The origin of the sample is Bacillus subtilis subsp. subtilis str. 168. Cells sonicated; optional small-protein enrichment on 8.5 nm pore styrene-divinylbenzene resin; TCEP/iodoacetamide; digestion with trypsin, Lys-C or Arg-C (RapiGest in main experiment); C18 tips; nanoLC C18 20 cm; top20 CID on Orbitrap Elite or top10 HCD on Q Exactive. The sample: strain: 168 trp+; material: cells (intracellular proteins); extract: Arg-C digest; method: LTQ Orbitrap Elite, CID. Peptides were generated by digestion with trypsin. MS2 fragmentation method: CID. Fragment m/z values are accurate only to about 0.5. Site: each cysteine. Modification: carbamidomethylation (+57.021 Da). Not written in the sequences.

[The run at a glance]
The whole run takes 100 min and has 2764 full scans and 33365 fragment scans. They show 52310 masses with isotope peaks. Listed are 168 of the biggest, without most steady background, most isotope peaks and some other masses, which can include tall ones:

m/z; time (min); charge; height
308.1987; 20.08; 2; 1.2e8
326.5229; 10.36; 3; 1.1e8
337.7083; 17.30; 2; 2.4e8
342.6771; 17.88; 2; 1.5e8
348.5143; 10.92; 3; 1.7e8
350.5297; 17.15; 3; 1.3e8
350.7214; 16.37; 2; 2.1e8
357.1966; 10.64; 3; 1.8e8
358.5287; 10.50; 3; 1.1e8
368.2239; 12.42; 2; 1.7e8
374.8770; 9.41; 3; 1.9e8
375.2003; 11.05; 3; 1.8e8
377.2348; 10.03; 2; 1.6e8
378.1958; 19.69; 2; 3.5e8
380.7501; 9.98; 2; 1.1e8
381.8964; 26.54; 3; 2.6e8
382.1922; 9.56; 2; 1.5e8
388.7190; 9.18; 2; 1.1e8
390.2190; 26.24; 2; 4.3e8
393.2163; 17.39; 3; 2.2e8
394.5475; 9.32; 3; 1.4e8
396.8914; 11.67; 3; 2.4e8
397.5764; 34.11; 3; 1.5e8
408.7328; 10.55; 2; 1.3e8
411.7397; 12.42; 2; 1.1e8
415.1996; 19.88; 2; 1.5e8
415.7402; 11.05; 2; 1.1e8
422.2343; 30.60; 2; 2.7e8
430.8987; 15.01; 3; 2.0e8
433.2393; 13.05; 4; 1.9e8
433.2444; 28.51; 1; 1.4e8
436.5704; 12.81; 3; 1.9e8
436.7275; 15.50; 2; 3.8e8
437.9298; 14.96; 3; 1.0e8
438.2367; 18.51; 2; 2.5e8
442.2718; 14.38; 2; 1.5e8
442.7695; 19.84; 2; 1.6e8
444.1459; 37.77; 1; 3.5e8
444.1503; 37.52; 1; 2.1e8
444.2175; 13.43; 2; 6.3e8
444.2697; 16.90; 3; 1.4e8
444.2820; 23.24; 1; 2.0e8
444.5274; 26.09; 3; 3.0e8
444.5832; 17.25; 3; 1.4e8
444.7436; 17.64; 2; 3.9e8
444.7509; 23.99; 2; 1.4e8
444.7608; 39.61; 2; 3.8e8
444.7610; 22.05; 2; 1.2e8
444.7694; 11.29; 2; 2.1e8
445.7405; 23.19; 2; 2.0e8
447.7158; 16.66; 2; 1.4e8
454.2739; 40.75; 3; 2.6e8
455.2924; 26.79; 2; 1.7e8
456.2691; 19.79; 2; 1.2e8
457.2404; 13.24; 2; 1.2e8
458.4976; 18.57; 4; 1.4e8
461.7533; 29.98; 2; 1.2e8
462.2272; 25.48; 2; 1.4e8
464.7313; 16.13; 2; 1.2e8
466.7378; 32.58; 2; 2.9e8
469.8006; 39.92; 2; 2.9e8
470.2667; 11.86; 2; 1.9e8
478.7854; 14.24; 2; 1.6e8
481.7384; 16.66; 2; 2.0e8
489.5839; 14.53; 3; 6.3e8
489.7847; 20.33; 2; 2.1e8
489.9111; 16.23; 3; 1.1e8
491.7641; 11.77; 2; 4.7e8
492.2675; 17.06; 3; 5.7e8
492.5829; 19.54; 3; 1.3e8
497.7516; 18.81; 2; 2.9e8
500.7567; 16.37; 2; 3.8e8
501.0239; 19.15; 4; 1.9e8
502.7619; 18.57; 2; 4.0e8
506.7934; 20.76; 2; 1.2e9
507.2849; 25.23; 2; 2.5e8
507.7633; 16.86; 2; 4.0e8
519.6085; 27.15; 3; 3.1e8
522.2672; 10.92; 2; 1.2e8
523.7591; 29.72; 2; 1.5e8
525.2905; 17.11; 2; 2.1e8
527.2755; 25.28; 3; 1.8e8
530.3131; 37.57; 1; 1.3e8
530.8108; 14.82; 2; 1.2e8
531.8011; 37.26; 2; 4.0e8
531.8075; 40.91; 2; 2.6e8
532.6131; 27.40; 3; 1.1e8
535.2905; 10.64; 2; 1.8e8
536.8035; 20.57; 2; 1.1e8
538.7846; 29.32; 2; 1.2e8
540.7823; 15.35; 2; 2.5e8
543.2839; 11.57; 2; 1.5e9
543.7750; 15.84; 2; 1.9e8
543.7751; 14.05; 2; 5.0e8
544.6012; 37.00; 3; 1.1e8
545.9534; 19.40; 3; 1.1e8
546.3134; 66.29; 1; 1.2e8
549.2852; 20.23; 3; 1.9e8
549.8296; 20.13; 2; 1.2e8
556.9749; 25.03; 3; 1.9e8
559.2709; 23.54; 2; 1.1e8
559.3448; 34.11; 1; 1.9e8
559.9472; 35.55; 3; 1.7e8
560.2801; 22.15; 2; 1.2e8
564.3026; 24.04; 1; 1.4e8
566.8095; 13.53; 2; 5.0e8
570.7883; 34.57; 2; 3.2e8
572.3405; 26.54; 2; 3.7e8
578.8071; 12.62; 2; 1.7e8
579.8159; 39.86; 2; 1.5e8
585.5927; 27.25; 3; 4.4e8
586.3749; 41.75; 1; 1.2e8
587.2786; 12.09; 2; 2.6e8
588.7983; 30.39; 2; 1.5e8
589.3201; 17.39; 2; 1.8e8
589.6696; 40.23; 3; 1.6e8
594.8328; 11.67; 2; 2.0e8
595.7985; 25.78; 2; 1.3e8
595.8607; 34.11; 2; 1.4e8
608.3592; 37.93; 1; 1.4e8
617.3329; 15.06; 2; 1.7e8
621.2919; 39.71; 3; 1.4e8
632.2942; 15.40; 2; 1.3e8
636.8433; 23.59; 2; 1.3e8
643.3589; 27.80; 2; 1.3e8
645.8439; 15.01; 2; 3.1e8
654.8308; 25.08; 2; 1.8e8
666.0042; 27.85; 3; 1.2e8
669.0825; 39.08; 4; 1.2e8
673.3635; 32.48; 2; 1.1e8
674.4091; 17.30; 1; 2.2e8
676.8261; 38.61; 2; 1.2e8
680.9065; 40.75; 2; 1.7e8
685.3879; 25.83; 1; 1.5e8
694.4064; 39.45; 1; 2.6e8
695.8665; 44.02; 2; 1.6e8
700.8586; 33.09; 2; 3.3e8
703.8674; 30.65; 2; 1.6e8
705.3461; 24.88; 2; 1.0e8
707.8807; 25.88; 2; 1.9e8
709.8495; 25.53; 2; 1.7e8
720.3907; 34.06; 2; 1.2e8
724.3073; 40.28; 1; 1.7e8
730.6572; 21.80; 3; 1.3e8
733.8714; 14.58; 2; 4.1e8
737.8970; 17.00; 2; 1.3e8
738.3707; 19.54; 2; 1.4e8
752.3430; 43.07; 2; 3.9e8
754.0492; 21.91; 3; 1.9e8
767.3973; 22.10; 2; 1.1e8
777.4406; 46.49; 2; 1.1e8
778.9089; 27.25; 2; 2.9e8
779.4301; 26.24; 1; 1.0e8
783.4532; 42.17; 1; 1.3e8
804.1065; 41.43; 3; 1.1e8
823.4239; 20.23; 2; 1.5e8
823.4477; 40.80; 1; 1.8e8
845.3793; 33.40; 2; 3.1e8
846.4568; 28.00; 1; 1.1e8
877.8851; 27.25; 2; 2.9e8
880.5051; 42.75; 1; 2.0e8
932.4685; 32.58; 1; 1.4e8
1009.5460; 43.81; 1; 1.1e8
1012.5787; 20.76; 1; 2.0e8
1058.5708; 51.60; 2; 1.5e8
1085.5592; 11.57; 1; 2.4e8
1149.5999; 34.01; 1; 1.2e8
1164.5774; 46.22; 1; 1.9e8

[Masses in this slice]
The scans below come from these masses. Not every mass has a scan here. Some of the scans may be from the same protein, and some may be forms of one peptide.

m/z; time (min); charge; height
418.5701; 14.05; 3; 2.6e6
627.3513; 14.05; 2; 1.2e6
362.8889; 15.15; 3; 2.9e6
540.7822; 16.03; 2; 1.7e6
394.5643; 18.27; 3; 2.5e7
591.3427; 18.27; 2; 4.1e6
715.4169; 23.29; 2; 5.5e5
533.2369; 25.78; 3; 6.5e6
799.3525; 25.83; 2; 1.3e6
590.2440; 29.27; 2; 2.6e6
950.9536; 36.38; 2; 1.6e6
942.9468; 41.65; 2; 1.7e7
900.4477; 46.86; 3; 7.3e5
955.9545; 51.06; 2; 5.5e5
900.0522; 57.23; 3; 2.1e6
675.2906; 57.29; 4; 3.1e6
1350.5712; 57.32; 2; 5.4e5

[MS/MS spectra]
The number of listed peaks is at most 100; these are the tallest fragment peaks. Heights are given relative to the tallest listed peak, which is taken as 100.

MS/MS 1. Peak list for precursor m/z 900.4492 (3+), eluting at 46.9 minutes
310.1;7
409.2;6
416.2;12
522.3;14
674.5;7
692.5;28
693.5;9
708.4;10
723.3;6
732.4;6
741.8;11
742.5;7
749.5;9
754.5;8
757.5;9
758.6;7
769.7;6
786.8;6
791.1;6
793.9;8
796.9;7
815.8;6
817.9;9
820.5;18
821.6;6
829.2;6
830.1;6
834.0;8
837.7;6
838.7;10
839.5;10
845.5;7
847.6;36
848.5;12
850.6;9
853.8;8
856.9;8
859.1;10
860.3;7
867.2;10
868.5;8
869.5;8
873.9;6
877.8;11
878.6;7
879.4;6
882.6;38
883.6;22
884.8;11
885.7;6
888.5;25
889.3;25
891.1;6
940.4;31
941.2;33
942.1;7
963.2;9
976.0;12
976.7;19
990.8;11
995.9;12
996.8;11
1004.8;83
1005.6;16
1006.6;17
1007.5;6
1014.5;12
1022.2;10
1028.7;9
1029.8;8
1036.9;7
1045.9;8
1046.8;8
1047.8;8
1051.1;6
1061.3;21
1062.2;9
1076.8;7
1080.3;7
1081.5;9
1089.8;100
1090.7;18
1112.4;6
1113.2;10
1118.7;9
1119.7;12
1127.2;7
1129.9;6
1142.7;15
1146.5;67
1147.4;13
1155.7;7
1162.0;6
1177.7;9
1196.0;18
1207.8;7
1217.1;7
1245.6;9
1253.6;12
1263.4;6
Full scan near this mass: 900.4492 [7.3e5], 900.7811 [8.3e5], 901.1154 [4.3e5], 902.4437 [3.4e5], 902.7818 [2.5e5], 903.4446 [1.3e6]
Suggested sequence: GHDVIGLGAGEPDFNTPQHIIDAAVR
ID confidence: secure, 99%
Peaks accounted for: [(416.2, "y4+"), (757.5, "y7+"), (1119.7, "y10+"), (741.8, "y13++"), (847.6, "y15++"), (940.4, "y17++"), (976.0, "y18++"), (1004.8, "y19++"), (1061.3, "y20++"), (1089.8, "y21++"), (1146.5, "y22++"), (1196.0, "y23++"), (310.1, "b3+"), (409.2, "b4+"), (522.3, "b5+"), (692.5, "b7+"), (749.5, "b8+"), (820.5, "b9+"), (1006.6, "b11+"), (1028.7, "b20++"), (1142.7, "b22++"), (1263.4, "b25++"), (838.7, "y15-H2O++"), (963.2, "b19-H2O++"), (693.5, "b7+ M+1"), (821.6, "b9+ M+1"), (1007.5, "b11+ M+1")]

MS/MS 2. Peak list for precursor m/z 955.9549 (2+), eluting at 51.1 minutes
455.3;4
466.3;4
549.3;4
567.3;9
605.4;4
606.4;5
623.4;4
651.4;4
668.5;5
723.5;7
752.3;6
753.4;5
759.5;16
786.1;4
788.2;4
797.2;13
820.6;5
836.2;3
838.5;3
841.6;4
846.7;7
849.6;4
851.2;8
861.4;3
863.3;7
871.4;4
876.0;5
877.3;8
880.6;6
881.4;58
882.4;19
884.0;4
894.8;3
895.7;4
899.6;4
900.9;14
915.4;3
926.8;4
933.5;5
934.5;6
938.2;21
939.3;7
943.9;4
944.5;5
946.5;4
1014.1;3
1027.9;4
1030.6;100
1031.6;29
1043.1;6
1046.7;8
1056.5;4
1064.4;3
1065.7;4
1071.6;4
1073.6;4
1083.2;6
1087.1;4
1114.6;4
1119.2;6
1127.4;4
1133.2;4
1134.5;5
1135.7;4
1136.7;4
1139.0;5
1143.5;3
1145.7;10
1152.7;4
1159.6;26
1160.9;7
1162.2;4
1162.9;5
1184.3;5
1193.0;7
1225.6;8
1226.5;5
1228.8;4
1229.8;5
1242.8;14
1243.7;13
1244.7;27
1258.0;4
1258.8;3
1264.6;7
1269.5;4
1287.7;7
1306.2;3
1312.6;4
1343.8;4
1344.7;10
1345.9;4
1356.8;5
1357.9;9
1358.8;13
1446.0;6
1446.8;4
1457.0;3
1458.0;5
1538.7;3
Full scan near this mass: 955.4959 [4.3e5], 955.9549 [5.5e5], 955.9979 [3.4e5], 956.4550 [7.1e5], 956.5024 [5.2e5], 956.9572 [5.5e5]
Suggested sequence: (+26)-EYFTGQEPSSPSMALLK
ID confidence: probable, 85%
Runners-up: anything else, outside chance, 15%
Peaks accounted for: [(759.5, "y7+"), (933.5, "y9+"), (1030.6, "y10+"), (1159.6, "y11+"), (1287.7, "y12+"), (1344.7, "y13+"), (797.2, "y15++"), (466.3, "b3+"), (567.3, "b4+"), (752.3, "b6+"), (881.4, "b7+"), (1538.7, "b14+"), (549.3, "b4-H2O+"), (1134.5, "b10-H2O+"), (882.4, "b7+ M+1"), (1031.6, "y10+ M+1"), (1135.7, "b10-H2O+ M+1")]

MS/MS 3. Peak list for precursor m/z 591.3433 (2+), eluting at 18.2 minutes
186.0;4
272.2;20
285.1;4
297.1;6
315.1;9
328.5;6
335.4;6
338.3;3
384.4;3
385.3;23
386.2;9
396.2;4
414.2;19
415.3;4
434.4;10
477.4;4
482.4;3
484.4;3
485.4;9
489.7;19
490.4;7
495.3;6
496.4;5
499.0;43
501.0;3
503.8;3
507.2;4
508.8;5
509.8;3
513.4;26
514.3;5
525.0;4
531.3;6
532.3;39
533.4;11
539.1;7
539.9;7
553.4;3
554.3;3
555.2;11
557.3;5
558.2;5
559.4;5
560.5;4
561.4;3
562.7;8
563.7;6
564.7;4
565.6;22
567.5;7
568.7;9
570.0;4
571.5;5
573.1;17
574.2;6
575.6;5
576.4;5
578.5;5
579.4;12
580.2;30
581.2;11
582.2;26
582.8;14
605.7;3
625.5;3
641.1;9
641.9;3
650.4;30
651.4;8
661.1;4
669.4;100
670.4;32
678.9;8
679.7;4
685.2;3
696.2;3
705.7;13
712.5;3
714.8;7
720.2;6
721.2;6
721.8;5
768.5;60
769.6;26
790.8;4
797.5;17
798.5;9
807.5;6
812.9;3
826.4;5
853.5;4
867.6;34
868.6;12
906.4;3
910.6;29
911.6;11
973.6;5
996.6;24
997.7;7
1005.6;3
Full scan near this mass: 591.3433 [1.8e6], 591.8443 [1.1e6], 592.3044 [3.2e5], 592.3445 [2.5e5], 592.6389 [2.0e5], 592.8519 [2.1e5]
Suggested sequence: GKEVVHFIPR
ID confidence: secure, 99%
Peaks accounted for: [(272.2, "y2+"), (385.3, "y3+"), (532.3, "y4+"), (669.4, "y5+"), (768.5, "y6+"), (867.6, "y7+"), (434.4, "y7++"), (996.6, "y8+"), (499.0, "y8++"), (315.1, "b3+"), (414.2, "b4+"), (513.4, "b5+"), (650.4, "b6+"), (797.5, "b7+"), (910.6, "b8+"), (297.1, "b3-H2O+"), (396.2, "b4-H2O+"), (495.3, "b5-H2O+"), (485.4, "a5+"), (415.3, "b4+ M+1"), (533.4, "y4+ M+1"), (651.4, "b6+ M+1"), (670.4, "y5+ M+1"), (769.6, "y6+ M+1"), (798.5, "b7+ M+1"), (868.6, "y7+ M+1"), (911.6, "b8+ M+1"), (997.7, "y8+ M+1")]

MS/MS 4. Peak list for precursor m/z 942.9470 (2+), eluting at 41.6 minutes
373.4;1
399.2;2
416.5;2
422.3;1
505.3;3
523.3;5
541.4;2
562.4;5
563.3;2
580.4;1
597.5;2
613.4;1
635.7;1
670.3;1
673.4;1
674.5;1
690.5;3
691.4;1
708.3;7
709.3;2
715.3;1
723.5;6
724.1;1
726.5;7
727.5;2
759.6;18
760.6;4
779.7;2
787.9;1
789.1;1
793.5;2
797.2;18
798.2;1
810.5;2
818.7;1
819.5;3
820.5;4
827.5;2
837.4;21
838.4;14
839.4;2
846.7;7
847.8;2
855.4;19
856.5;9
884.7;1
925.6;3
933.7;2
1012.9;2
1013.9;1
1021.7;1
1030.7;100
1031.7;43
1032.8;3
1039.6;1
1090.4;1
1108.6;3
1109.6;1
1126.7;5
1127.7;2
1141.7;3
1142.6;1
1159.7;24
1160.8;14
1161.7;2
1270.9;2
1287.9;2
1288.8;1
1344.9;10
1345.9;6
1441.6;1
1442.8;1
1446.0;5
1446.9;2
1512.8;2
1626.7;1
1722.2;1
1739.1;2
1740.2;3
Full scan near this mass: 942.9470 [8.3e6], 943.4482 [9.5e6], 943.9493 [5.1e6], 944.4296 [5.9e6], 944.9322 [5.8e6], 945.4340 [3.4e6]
Relative to scan 2, this peptide measures about 26.02 Da lighter. Recurring here: scan 2's y7+, y10+, y11+, y12+, y13+ and y15++. Shifted by that mass: that scan's b6+ to 726.5, b7+ to 855.4.
Suggested sequence: EYFTGQEPSSPSMALLK
ID confidence: secure, 99%
Peaks accounted for: [(759.6, "y7+"), (846.7, "y8+"), (1030.7, "y10+"), (1159.7, "y11+"), (1287.9, "y12+"), (1344.9, "y13+"), (1446.0, "y14+"), (723.5, "y14++"), (797.2, "y15++"), (726.5, "b6+"), (855.4, "b7+"), (1126.7, "b10+"), (1141.7, "y11-H2O+"), (1270.9, "y12-NH3+"), (523.3, "b4-H2O+"), (708.3, "b6-H2O+"), (837.4, "b7-H2O+"), (1108.6, "b10-H2O+"), (827.5, "a7+"), (727.5, "b6+ M+1"), (760.6, "y7+ M+1"), (847.8, "y8+ M+1"), (856.5, "b7+ M+1"), (1031.7, "y10+ M+1"), (1127.7, "b10+ M+1"), (1142.6, "y11-H2O+ M+1"), (1160.8, "y11+ M+1"), (1288.8, "y12+ M+1"), (1345.9, "y13+ M+1"), (1446.9, "y14+ M+1")]

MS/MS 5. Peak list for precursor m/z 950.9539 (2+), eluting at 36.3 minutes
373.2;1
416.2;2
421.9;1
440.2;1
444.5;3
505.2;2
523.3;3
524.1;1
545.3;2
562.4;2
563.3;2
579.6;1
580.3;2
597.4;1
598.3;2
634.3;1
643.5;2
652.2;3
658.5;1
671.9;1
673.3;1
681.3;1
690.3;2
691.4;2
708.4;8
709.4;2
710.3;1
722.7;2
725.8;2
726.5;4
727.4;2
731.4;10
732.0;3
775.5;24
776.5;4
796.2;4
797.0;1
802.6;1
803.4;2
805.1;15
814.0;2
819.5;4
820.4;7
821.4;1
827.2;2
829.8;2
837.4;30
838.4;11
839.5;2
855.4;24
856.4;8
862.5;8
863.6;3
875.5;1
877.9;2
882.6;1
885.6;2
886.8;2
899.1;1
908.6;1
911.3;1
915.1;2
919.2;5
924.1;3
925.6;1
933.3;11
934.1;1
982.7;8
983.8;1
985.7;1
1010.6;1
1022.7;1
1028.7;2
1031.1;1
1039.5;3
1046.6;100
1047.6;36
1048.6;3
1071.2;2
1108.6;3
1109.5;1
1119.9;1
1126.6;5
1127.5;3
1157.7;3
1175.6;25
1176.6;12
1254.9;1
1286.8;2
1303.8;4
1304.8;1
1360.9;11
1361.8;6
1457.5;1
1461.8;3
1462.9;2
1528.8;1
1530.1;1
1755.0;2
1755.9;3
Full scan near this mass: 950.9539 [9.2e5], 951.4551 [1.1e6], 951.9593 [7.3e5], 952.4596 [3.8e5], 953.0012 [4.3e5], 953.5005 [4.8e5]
Compared with scan 4, the neutral mass is about 16.01 Da heavier. The peaks in common include scan 4's b6+, b7+ and b10+. Moved by the same mass: scan 4's y7+ to 775.5, y8+ to 862.5, y10+ to 1046.6, y11+ to 1175.6, y12+ to 1303.8.
Suggested sequence: EYFTGQEPSSPSM(ox)ALLK
ID confidence: secure, 99%
Peaks accounted for: [(444.5, "y4+"), (775.5, "y7+"), (862.5, "y8+"), (1046.6, "y10+"), (1175.6, "y11+"), (1303.8, "y12+"), (1360.9, "y13+"), (1461.8, "y14+"), (731.4, "y14++"), (805.1, "y15++"), (726.5, "b6+"), (855.4, "b7+"), (1039.5, "b9+"), (1126.6, "b10+"), (1157.7, "y11-H2O+"), (1286.8, "y12-NH3+"), (523.3, "b4-H2O+"), (708.4, "b6-H2O+"), (837.4, "b7-H2O+"), (1108.6, "b10-H2O+"), (524.1, "b4-H2O+ M+1"), (727.4, "b6+ M+1"), (776.5, "y7+ M+1"), (856.4, "b7+ M+1"), (863.6, "y8+ M+1"), (1047.6, "y10+ M+1"), (1127.5, "b10+ M+1"), (1176.6, "y11+ M+1"), (1304.8, "y12+ M+1"), (1361.8, "y13+ M+1"), (1462.9, "y14+ M+1")]

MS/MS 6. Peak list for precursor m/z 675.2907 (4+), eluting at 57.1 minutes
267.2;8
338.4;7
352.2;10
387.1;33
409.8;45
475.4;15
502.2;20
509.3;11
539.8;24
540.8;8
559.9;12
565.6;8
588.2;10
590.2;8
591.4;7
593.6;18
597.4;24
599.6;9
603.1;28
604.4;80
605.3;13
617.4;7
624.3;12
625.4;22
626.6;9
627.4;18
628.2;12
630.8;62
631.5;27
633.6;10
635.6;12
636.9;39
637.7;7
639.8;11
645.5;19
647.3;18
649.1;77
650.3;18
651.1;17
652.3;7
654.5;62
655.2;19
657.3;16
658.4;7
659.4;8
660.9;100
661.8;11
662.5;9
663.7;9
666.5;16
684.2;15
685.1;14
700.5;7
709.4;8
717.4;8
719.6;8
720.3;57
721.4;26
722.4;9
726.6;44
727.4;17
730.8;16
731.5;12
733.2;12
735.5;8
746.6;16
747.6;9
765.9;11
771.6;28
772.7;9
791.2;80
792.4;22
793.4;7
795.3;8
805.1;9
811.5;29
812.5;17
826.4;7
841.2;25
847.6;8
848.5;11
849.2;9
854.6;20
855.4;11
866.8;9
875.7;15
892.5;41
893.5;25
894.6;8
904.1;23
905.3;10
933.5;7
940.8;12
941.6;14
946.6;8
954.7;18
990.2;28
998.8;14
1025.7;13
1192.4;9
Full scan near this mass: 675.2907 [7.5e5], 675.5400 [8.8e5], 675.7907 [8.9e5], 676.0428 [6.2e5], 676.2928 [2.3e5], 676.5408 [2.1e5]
Suggested sequence: HEIEGHDMEEIMKNLTAAFDAHC
ID confidence: secure, 99%
Peaks accounted for: [(387.1, "y3+"), (502.2, "y4+"), (649.1, "y5+"), (720.3, "y6+"), (791.2, "y7+"), (892.5, "y8+"), (624.3, "y11++"), (746.6, "y13++"), (875.7, "y15++"), (940.8, "y16++"), (267.2, "b2+"), (509.3, "b4+"), (409.8, "b7++"), (475.4, "b8++"), (539.8, "b9++"), (604.4, "b10++"), (660.9, "b11++"), (726.6, "b12++"), (847.6, "b14++"), (904.1, "b15++"), (954.7, "b16++"), (636.9, "b16+++"), (990.2, "b17++"), (1025.7, "b18++"), (795.3, "b21+++"), (717.4, "b12-H2O++"), (352.2, "b6++ or a3+"), (721.4, "y6+ M+1"), (792.4, "y7+ M+1"), (893.5, "y8+ M+1")]

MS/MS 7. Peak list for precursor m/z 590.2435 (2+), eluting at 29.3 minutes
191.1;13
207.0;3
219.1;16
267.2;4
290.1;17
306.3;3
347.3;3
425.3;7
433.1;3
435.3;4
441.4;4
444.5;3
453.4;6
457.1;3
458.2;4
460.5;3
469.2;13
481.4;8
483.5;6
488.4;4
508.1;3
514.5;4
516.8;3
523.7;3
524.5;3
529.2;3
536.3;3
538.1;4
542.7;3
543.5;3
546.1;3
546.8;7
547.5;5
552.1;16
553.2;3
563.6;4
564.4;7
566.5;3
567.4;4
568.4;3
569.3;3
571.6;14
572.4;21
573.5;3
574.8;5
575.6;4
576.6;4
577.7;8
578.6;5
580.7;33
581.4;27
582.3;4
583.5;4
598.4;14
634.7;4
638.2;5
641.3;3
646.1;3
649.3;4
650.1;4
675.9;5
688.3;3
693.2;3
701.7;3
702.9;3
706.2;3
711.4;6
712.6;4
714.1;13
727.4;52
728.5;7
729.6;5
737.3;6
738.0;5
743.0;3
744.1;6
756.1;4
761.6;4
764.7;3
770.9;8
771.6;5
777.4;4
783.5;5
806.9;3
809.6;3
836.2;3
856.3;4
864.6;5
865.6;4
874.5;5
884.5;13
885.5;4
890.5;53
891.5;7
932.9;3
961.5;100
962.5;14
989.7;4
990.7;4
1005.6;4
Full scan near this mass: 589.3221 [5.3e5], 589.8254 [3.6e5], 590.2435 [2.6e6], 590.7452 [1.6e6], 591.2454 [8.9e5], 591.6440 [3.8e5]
Suggested sequence: SMAYEEYMR
ID confidence: secure, 99%
Peaks accounted for: [(306.3, "y2+"), (469.2, "y3+"), (598.4, "y4+"), (727.4, "y5+"), (890.5, "y6+"), (961.5, "y7+"), (219.1, "b2+"), (290.1, "b3+"), (453.4, "b4+"), (711.4, "b6+"), (874.5, "b7+"), (1005.6, "b8+"), (435.3, "b4-H2O+"), (564.4, "b5-H2O+"), (191.1, "a2+"), (728.5, "y5+ M+1"), (891.5, "y6+ M+1"), (962.5, "y7+ M+1")]

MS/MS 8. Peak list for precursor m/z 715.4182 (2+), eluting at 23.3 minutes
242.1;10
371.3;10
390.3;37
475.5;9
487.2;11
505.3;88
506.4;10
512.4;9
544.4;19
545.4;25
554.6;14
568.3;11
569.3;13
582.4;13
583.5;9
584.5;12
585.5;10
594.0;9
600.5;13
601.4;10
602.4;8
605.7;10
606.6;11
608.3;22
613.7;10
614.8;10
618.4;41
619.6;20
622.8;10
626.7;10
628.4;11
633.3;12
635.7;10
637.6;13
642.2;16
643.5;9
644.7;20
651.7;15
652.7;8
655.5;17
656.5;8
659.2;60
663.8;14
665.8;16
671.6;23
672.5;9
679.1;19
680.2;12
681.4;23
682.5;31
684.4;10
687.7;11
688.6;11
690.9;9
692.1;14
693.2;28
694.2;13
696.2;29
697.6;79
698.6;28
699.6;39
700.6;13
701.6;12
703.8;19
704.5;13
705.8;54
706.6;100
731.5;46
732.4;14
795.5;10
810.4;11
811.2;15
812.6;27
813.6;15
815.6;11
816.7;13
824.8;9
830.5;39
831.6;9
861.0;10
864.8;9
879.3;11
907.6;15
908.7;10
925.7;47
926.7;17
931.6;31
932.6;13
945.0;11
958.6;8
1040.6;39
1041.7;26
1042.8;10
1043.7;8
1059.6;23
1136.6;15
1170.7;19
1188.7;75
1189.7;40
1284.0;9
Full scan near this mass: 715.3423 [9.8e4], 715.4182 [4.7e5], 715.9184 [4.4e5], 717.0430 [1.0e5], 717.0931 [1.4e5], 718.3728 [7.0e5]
Suggested sequence: LKEQTVIIN(deam)GVSK
ID confidence: secure, 99%
Peaks accounted for: [(390.3, "y4+"), (505.3, "y5+"), (618.4, "y6+"), (731.5, "y7+"), (830.5, "y8+"), (931.6, "y9+"), (1059.6, "y10+"), (1188.7, "y11+"), (659.2, "y12++"), (242.1, "b2+"), (371.3, "b3+"), (699.6, "b6+"), (812.6, "b7+"), (925.7, "b8+"), (1040.6, "b9+"), (1170.7, "y11-H2O+"), (582.4, "b5-H2O+"), (681.4, "b6-H2O+"), (795.5, "b7-NH3+"), (907.6, "b8-H2O+"), (706.6, "precursor-H2O++"), (506.4, "y5+ M+1"), (619.6, "y6+ M+1"), (700.6, "b6+ M+1"), (732.4, "y7+ M+1"), (831.6, "y8+ M+1"), (908.7, "b8-H2O+ M+1"), (926.7, "b8+ M+1"), (932.6, "y9+ M+1"), (1041.7, "b9+ M+1"), (1189.7, "y11+ M+1")]

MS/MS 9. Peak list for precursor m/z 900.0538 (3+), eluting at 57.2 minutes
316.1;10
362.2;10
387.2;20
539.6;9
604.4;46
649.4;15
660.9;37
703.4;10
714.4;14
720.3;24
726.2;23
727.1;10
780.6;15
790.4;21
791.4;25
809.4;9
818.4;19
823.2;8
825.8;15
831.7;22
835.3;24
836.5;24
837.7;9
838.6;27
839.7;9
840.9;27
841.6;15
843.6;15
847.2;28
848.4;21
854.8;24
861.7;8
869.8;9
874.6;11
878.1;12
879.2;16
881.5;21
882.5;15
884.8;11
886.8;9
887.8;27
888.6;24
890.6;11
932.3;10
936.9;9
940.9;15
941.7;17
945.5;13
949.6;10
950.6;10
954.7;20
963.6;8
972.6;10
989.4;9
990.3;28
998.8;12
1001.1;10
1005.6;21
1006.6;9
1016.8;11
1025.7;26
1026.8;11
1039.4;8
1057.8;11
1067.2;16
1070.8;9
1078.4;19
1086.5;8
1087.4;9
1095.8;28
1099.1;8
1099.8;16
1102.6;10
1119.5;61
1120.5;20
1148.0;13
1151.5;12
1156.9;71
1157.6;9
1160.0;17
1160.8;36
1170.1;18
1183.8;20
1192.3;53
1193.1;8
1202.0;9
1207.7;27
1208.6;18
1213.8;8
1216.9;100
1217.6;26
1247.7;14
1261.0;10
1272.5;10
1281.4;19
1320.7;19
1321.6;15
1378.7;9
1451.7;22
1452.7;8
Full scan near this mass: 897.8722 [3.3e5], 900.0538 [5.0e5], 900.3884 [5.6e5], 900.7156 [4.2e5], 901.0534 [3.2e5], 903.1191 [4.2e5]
The same neutral mass as scan 6, in a different charge state and at about the same time. The peaks in common include that scan's b11++, b16++, b18++, y3+, y5+, y6+, y7+ and y16++.
Suggested sequence: HEIEGHDMEEIMKNLTAAFDAHC
ID confidence: secure, 99%
Peaks accounted for: [(316.1, "y2+"), (387.2, "y3+"), (649.4, "y5+"), (720.3, "y6+"), (791.4, "y7+"), (1005.6, "y9+"), (1119.5, "y10+"), (1247.7, "y11+"), (1378.7, "y12+"), (940.9, "y16++"), (1067.2, "y18++"), (1095.8, "y19++"), (1160.0, "y20++"), (1216.9, "y21++"), (703.4, "b6+"), (818.4, "b7+"), (1078.4, "b9+"), (604.4, "b10++"), (1320.7, "b11+"), (660.9, "b11++"), (1451.7, "b12+"), (954.7, "b16++"), (1025.7, "b18++"), (1099.1, "b19++"), (1156.9, "b20++"), (1192.3, "b21++"), (1086.5, "y19-H2O++"), (362.2, "b3-H2O+"), (790.4, "b13++ or a7+"), (1006.6, "y9+ M+1"), (1120.5, "y10+ M+1"), (1321.6, "b11+ M+1"), (1452.7, "b12+ M+1")]

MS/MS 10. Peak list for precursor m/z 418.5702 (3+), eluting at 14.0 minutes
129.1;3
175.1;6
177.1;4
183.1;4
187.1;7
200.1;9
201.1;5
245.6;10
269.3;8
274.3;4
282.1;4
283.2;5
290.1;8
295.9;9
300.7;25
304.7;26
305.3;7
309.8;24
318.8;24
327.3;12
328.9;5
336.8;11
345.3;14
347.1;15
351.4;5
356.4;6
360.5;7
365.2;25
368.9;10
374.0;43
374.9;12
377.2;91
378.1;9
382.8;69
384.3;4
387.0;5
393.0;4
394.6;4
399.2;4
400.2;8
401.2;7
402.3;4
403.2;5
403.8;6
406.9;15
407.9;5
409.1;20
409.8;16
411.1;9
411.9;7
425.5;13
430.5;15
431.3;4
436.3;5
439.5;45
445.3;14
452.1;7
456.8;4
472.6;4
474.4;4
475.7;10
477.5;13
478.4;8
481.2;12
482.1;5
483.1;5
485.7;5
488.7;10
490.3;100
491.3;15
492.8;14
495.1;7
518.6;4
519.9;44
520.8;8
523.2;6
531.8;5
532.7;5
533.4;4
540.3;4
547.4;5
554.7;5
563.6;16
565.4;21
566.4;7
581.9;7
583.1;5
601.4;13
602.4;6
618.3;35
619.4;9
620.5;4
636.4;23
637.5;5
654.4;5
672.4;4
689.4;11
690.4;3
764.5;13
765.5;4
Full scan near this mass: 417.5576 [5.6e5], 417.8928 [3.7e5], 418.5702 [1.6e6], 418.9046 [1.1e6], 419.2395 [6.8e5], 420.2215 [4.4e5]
Suggested sequence: KHVSIAQLSDR
ID confidence: secure, 99%
Peaks accounted for: [(175.1, "y1+"), (290.1, "y2+"), (377.2, "y3+"), (490.3, "y4+"), (245.6, "y4++"), (618.3, "y5+"), (689.4, "y6+"), (345.3, "y6++"), (445.3, "y8++"), (563.6, "y10++"), (365.2, "b3+"), (565.4, "b5+"), (283.2, "b5++"), (636.4, "b6+"), (318.8, "b6++"), (764.5, "b7+"), (382.8, "b7++"), (439.5, "b8++"), (309.8, "y5++ or b6-H2O++"), (378.1, "y3+ M+1"), (491.3, "y4+ M+1"), (566.4, "b5+ M+1"), (619.4, "y5+ M+1"), (637.5, "b6+ M+1"), (690.4, "y6+ M+1"), (765.5, "b7+ M+1")]

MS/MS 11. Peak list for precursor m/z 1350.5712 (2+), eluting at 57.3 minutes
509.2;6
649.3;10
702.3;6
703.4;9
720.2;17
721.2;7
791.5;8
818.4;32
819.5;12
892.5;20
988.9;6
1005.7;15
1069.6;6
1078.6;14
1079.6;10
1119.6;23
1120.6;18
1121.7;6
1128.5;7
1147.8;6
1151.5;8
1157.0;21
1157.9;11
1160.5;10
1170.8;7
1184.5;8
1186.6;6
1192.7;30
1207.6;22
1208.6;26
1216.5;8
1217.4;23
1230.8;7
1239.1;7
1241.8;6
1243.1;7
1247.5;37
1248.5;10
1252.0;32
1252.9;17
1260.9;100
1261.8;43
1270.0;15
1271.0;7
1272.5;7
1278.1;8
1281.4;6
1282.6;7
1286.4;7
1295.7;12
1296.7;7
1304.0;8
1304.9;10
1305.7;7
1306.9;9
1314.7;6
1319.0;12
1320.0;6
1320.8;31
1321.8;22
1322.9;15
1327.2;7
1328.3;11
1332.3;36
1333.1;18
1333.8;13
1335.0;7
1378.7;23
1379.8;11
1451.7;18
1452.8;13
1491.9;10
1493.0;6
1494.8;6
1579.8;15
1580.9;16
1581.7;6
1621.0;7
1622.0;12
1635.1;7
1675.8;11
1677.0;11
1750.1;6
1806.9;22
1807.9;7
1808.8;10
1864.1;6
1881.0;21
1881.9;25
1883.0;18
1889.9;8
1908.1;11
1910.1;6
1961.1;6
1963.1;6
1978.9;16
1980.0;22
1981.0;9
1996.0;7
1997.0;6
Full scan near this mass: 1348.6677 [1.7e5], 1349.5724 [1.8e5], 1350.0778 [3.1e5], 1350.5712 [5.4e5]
Suggested sequence: HEIEGHDMEEIMKNLTAAFDAHC as its M+2 isotope
ID confidence: uncertain, 60%
Runners-up: HEIEGHDMEEIMKN(deam)LTAAFDAHC as its M+1 isotope, uncertain, 40%
A deamidated peptide is hard to tell from a heavier isotope of the unmodified one.
Peaks accounted for, assuming the first: [(649.3, "y5+"), (720.2, "y6+"), (791.5, "y7+"), (892.5, "y8+"), (1005.7, "y9+"), (1119.6, "y10+"), (1247.5, "y11+"), (1378.7, "y12+"), (1491.9, "y13+"), (1881.0, "y16+"), (1996.0, "y17+"), (1281.4, "y22++"), (509.2, "b4+"), (703.4, "b6+"), (818.4, "b7+"), (1078.6, "b9+"), (1207.6, "b10+"), (1320.8, "b11+"), (1451.7, "b12+"), (1579.8, "b13+"), (1806.9, "b15+"), (1260.9, "b22++"), (702.3, "y6-H2O+"), (1675.8, "b14-H2O+"), (1889.9, "b16-H2O+"), (1961.1, "b17-H2O+"), (1978.9, "y17-NH3+ or b17+"), (721.2, "y6+ M+1"), (819.5, "b7+ M+1"), (1079.6, "b9+ M+1"), (1120.6, "y10+ M+1"), (1248.5, "y11+ M+1"), (1321.8, "b11+ M+1"), (1379.8, "y12+ M+1"), (1452.8, "b12+ M+1"), (1493.0, "y13+ M+1"), (1580.9, "b13+ M+1"), (1677.0, "b14-H2O+ M+1"), (1807.9, "b15+ M+1"), (1881.9, "y16+ M+1"), (1997.0, "y17+ M+1")]

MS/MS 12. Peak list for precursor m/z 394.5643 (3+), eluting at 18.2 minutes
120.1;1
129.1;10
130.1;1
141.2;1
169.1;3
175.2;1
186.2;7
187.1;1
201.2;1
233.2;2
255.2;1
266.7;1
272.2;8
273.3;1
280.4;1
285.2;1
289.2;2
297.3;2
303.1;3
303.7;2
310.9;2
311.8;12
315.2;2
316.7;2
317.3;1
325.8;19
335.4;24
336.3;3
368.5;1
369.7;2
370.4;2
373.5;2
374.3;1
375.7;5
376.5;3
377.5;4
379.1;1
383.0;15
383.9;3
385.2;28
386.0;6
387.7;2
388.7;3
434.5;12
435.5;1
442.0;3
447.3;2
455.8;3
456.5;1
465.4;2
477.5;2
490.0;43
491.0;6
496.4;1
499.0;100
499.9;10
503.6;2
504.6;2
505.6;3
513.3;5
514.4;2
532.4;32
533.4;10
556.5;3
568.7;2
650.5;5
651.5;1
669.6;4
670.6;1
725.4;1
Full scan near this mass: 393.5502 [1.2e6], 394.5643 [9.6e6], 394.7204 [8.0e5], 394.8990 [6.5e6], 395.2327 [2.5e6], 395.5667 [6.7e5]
The same neutral mass as scan 3, at another charge and at about the same time. Shared peaks include that scan's b3+, b5+, b6+, y2+, y4+, y5+, y7++ and y8++.
Suggested sequence: GKEVVHFIPR
ID confidence: secure, 99%
Peaks accounted for: [(272.2, "y2+"), (532.4, "y4+"), (669.6, "y5+"), (335.4, "y5++"), (434.5, "y7++"), (499.0, "y8++"), (186.2, "b2+"), (315.2, "b3+"), (513.3, "b5+"), (650.5, "b6+"), (325.8, "b6++"), (455.8, "b8++"), (490.0, "y8-H2O++"), (385.2, "y3+ or y6++"), (533.4, "y4+ M+1"), (651.5, "b6+ M+1"), (670.6, "y5+ M+1")]

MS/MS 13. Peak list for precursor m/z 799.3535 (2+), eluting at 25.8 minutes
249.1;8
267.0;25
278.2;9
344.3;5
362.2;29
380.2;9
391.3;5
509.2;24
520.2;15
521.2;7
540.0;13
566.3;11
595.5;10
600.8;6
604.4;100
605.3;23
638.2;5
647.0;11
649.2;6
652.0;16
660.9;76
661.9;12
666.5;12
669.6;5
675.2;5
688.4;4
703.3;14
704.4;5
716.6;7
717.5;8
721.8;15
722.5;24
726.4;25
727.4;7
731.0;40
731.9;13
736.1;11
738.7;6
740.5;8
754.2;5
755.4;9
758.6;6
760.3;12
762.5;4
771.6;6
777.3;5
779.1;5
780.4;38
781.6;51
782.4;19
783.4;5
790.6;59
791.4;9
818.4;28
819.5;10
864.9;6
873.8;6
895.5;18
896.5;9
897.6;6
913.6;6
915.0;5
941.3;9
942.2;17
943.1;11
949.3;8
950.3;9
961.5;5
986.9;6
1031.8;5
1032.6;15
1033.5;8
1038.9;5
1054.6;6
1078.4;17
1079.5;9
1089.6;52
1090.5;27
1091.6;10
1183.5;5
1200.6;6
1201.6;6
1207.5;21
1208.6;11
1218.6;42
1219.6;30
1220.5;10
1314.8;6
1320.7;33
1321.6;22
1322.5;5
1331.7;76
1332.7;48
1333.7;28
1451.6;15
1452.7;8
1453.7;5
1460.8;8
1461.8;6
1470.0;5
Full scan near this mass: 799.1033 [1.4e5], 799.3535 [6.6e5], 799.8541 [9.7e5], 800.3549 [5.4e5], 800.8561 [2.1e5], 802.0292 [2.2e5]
Compared with scan 6, the neutral mass is about 1100.44 Da lighter. The peaks in common include that scan's b2+, b4+, b10++, b11++ and b12++.
Suggested sequence: HEIEGHDMEEIMK
ID confidence: secure, 99%
Peaks accounted for: [(278.2, "y2+"), (391.3, "y3+"), (520.2, "y4+"), (649.2, "y5+"), (780.4, "y6+"), (895.5, "y7+"), (1032.6, "y8+"), (1089.6, "y9+"), (1218.6, "y10+"), (1331.7, "y11+"), (666.5, "y11++"), (1460.8, "y12+"), (731.0, "y12++"), (267.0, "b2+"), (380.2, "b3+"), (509.2, "b4+"), (566.3, "b5+"), (703.3, "b6+"), (818.4, "b7+"), (949.3, "b8+"), (1078.4, "b9+"), (1207.5, "b10+"), (604.4, "b10++"), (1320.7, "b11+"), (660.9, "b11++"), (1451.6, "b12+"), (726.4, "b12++"), (762.5, "y6-H2O+"), (1200.6, "y10-H2O+"), (249.1, "b2-H2O+"), (362.2, "b3-H2O+"), (790.6, "precursor-H2O++"), (704.4, "b6+ M+1"), (819.5, "b7+ M+1"), (896.5, "y7+ M+1"), (1033.5, "y8+ M+1"), (1079.5, "b9+ M+1"), (1090.5, "y9+ M+1"), (1208.6, "b10+ M+1"), (1219.6, "y10+ M+1"), (1321.6, "b11+ M+1"), (1332.7, "y11+ M+1"), (1452.7, "b12+ M+1"), (1461.8, "y12+ M+1")]

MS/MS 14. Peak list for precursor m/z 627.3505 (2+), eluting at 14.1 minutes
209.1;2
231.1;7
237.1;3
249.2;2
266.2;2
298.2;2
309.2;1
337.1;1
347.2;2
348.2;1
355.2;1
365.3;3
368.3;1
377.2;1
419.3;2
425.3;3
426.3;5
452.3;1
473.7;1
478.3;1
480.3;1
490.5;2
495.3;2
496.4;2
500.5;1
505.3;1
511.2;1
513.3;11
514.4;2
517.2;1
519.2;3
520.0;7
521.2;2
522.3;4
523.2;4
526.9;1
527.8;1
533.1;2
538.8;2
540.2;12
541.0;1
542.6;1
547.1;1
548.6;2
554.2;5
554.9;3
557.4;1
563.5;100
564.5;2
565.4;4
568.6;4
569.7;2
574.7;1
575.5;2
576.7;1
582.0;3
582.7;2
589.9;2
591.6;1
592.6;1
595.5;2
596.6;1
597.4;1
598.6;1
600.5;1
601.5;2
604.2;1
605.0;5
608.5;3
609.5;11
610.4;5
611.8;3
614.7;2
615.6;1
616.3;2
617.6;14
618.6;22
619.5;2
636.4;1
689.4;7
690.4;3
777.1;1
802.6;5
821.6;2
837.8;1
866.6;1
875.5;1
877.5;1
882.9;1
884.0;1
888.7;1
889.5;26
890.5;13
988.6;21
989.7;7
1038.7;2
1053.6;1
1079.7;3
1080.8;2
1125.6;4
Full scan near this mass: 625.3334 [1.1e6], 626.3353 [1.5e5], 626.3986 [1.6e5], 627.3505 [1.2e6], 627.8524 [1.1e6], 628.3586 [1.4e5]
The same neutral mass as scan 10, at another charge and at about the same time. Recurring here: scan 10's b3+, b5+, y6+ and y10++.
Suggested sequence: KHVSIAQLSDR
ID confidence: secure, 99%
Peaks accounted for: [(689.4, "y6+"), (802.6, "y7+"), (889.5, "y8+"), (988.6, "y9+"), (1125.6, "y10+"), (563.5, "y10++"), (266.2, "b2+"), (365.3, "b3+"), (565.4, "b5+"), (1079.7, "b10+"), (249.2, "b2-NH3+"), (608.5, "a6+"), (618.6, "precursor-H2O++"), (690.4, "y6+ M+1"), (890.5, "y8+ M+1"), (989.7, "y9+ M+1"), (1080.8, "b10+ M+1")]

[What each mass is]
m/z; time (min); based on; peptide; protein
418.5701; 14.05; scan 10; KHVSIAQLSDR; aspB
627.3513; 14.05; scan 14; KHVSIAQLSDR; aspB
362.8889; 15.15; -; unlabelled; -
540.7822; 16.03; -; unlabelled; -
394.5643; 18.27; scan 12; GKEVVHFIPR; brxA
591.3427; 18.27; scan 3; GKEVVHFIPR; brxA
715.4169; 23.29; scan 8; LKEQTVIIN(deam)GVSK; aspB
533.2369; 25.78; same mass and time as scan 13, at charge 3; HEIEGHDMEEIMK; brxA
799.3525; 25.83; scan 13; HEIEGHDMEEIMK; brxA
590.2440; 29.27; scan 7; SMAYEEYMR; brxA
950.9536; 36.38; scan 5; EYFTGQEPSSPSM(ox)ALLK; brxA
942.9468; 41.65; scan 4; EYFTGQEPSSPSMALLK; brxA
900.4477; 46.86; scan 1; GHDVIGLGAGEPDFNTPQHIIDAAVR; aspB
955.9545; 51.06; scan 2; (+26)-EYFTGQEPSSPSMALLK; brxA
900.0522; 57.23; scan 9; HEIEGHDMEEIMKNLTAAFDAHC; brxA
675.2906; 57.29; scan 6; HEIEGHDMEEIMKNLTAAFDAHC; brxA
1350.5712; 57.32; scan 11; HEIEGHDMEEIMKNLTAAFDAHC as its M+2 isotope (uncertain); brxA

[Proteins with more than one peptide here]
- Scans 1, 8, 10 and 14: 3 peptides of Aspartate aminotransferase (aspB, P53001). These scans cover residues 29-54 and 214-237 of its 393 residues.
- Scans 2, 3, 4, 5, 6, 7, 9, 11, 12 and 13: 5 peptides of Bacilliredoxin BrxA (brxA, P54170). These scans cover residues 2-10 and 95-144 of its 144 residues.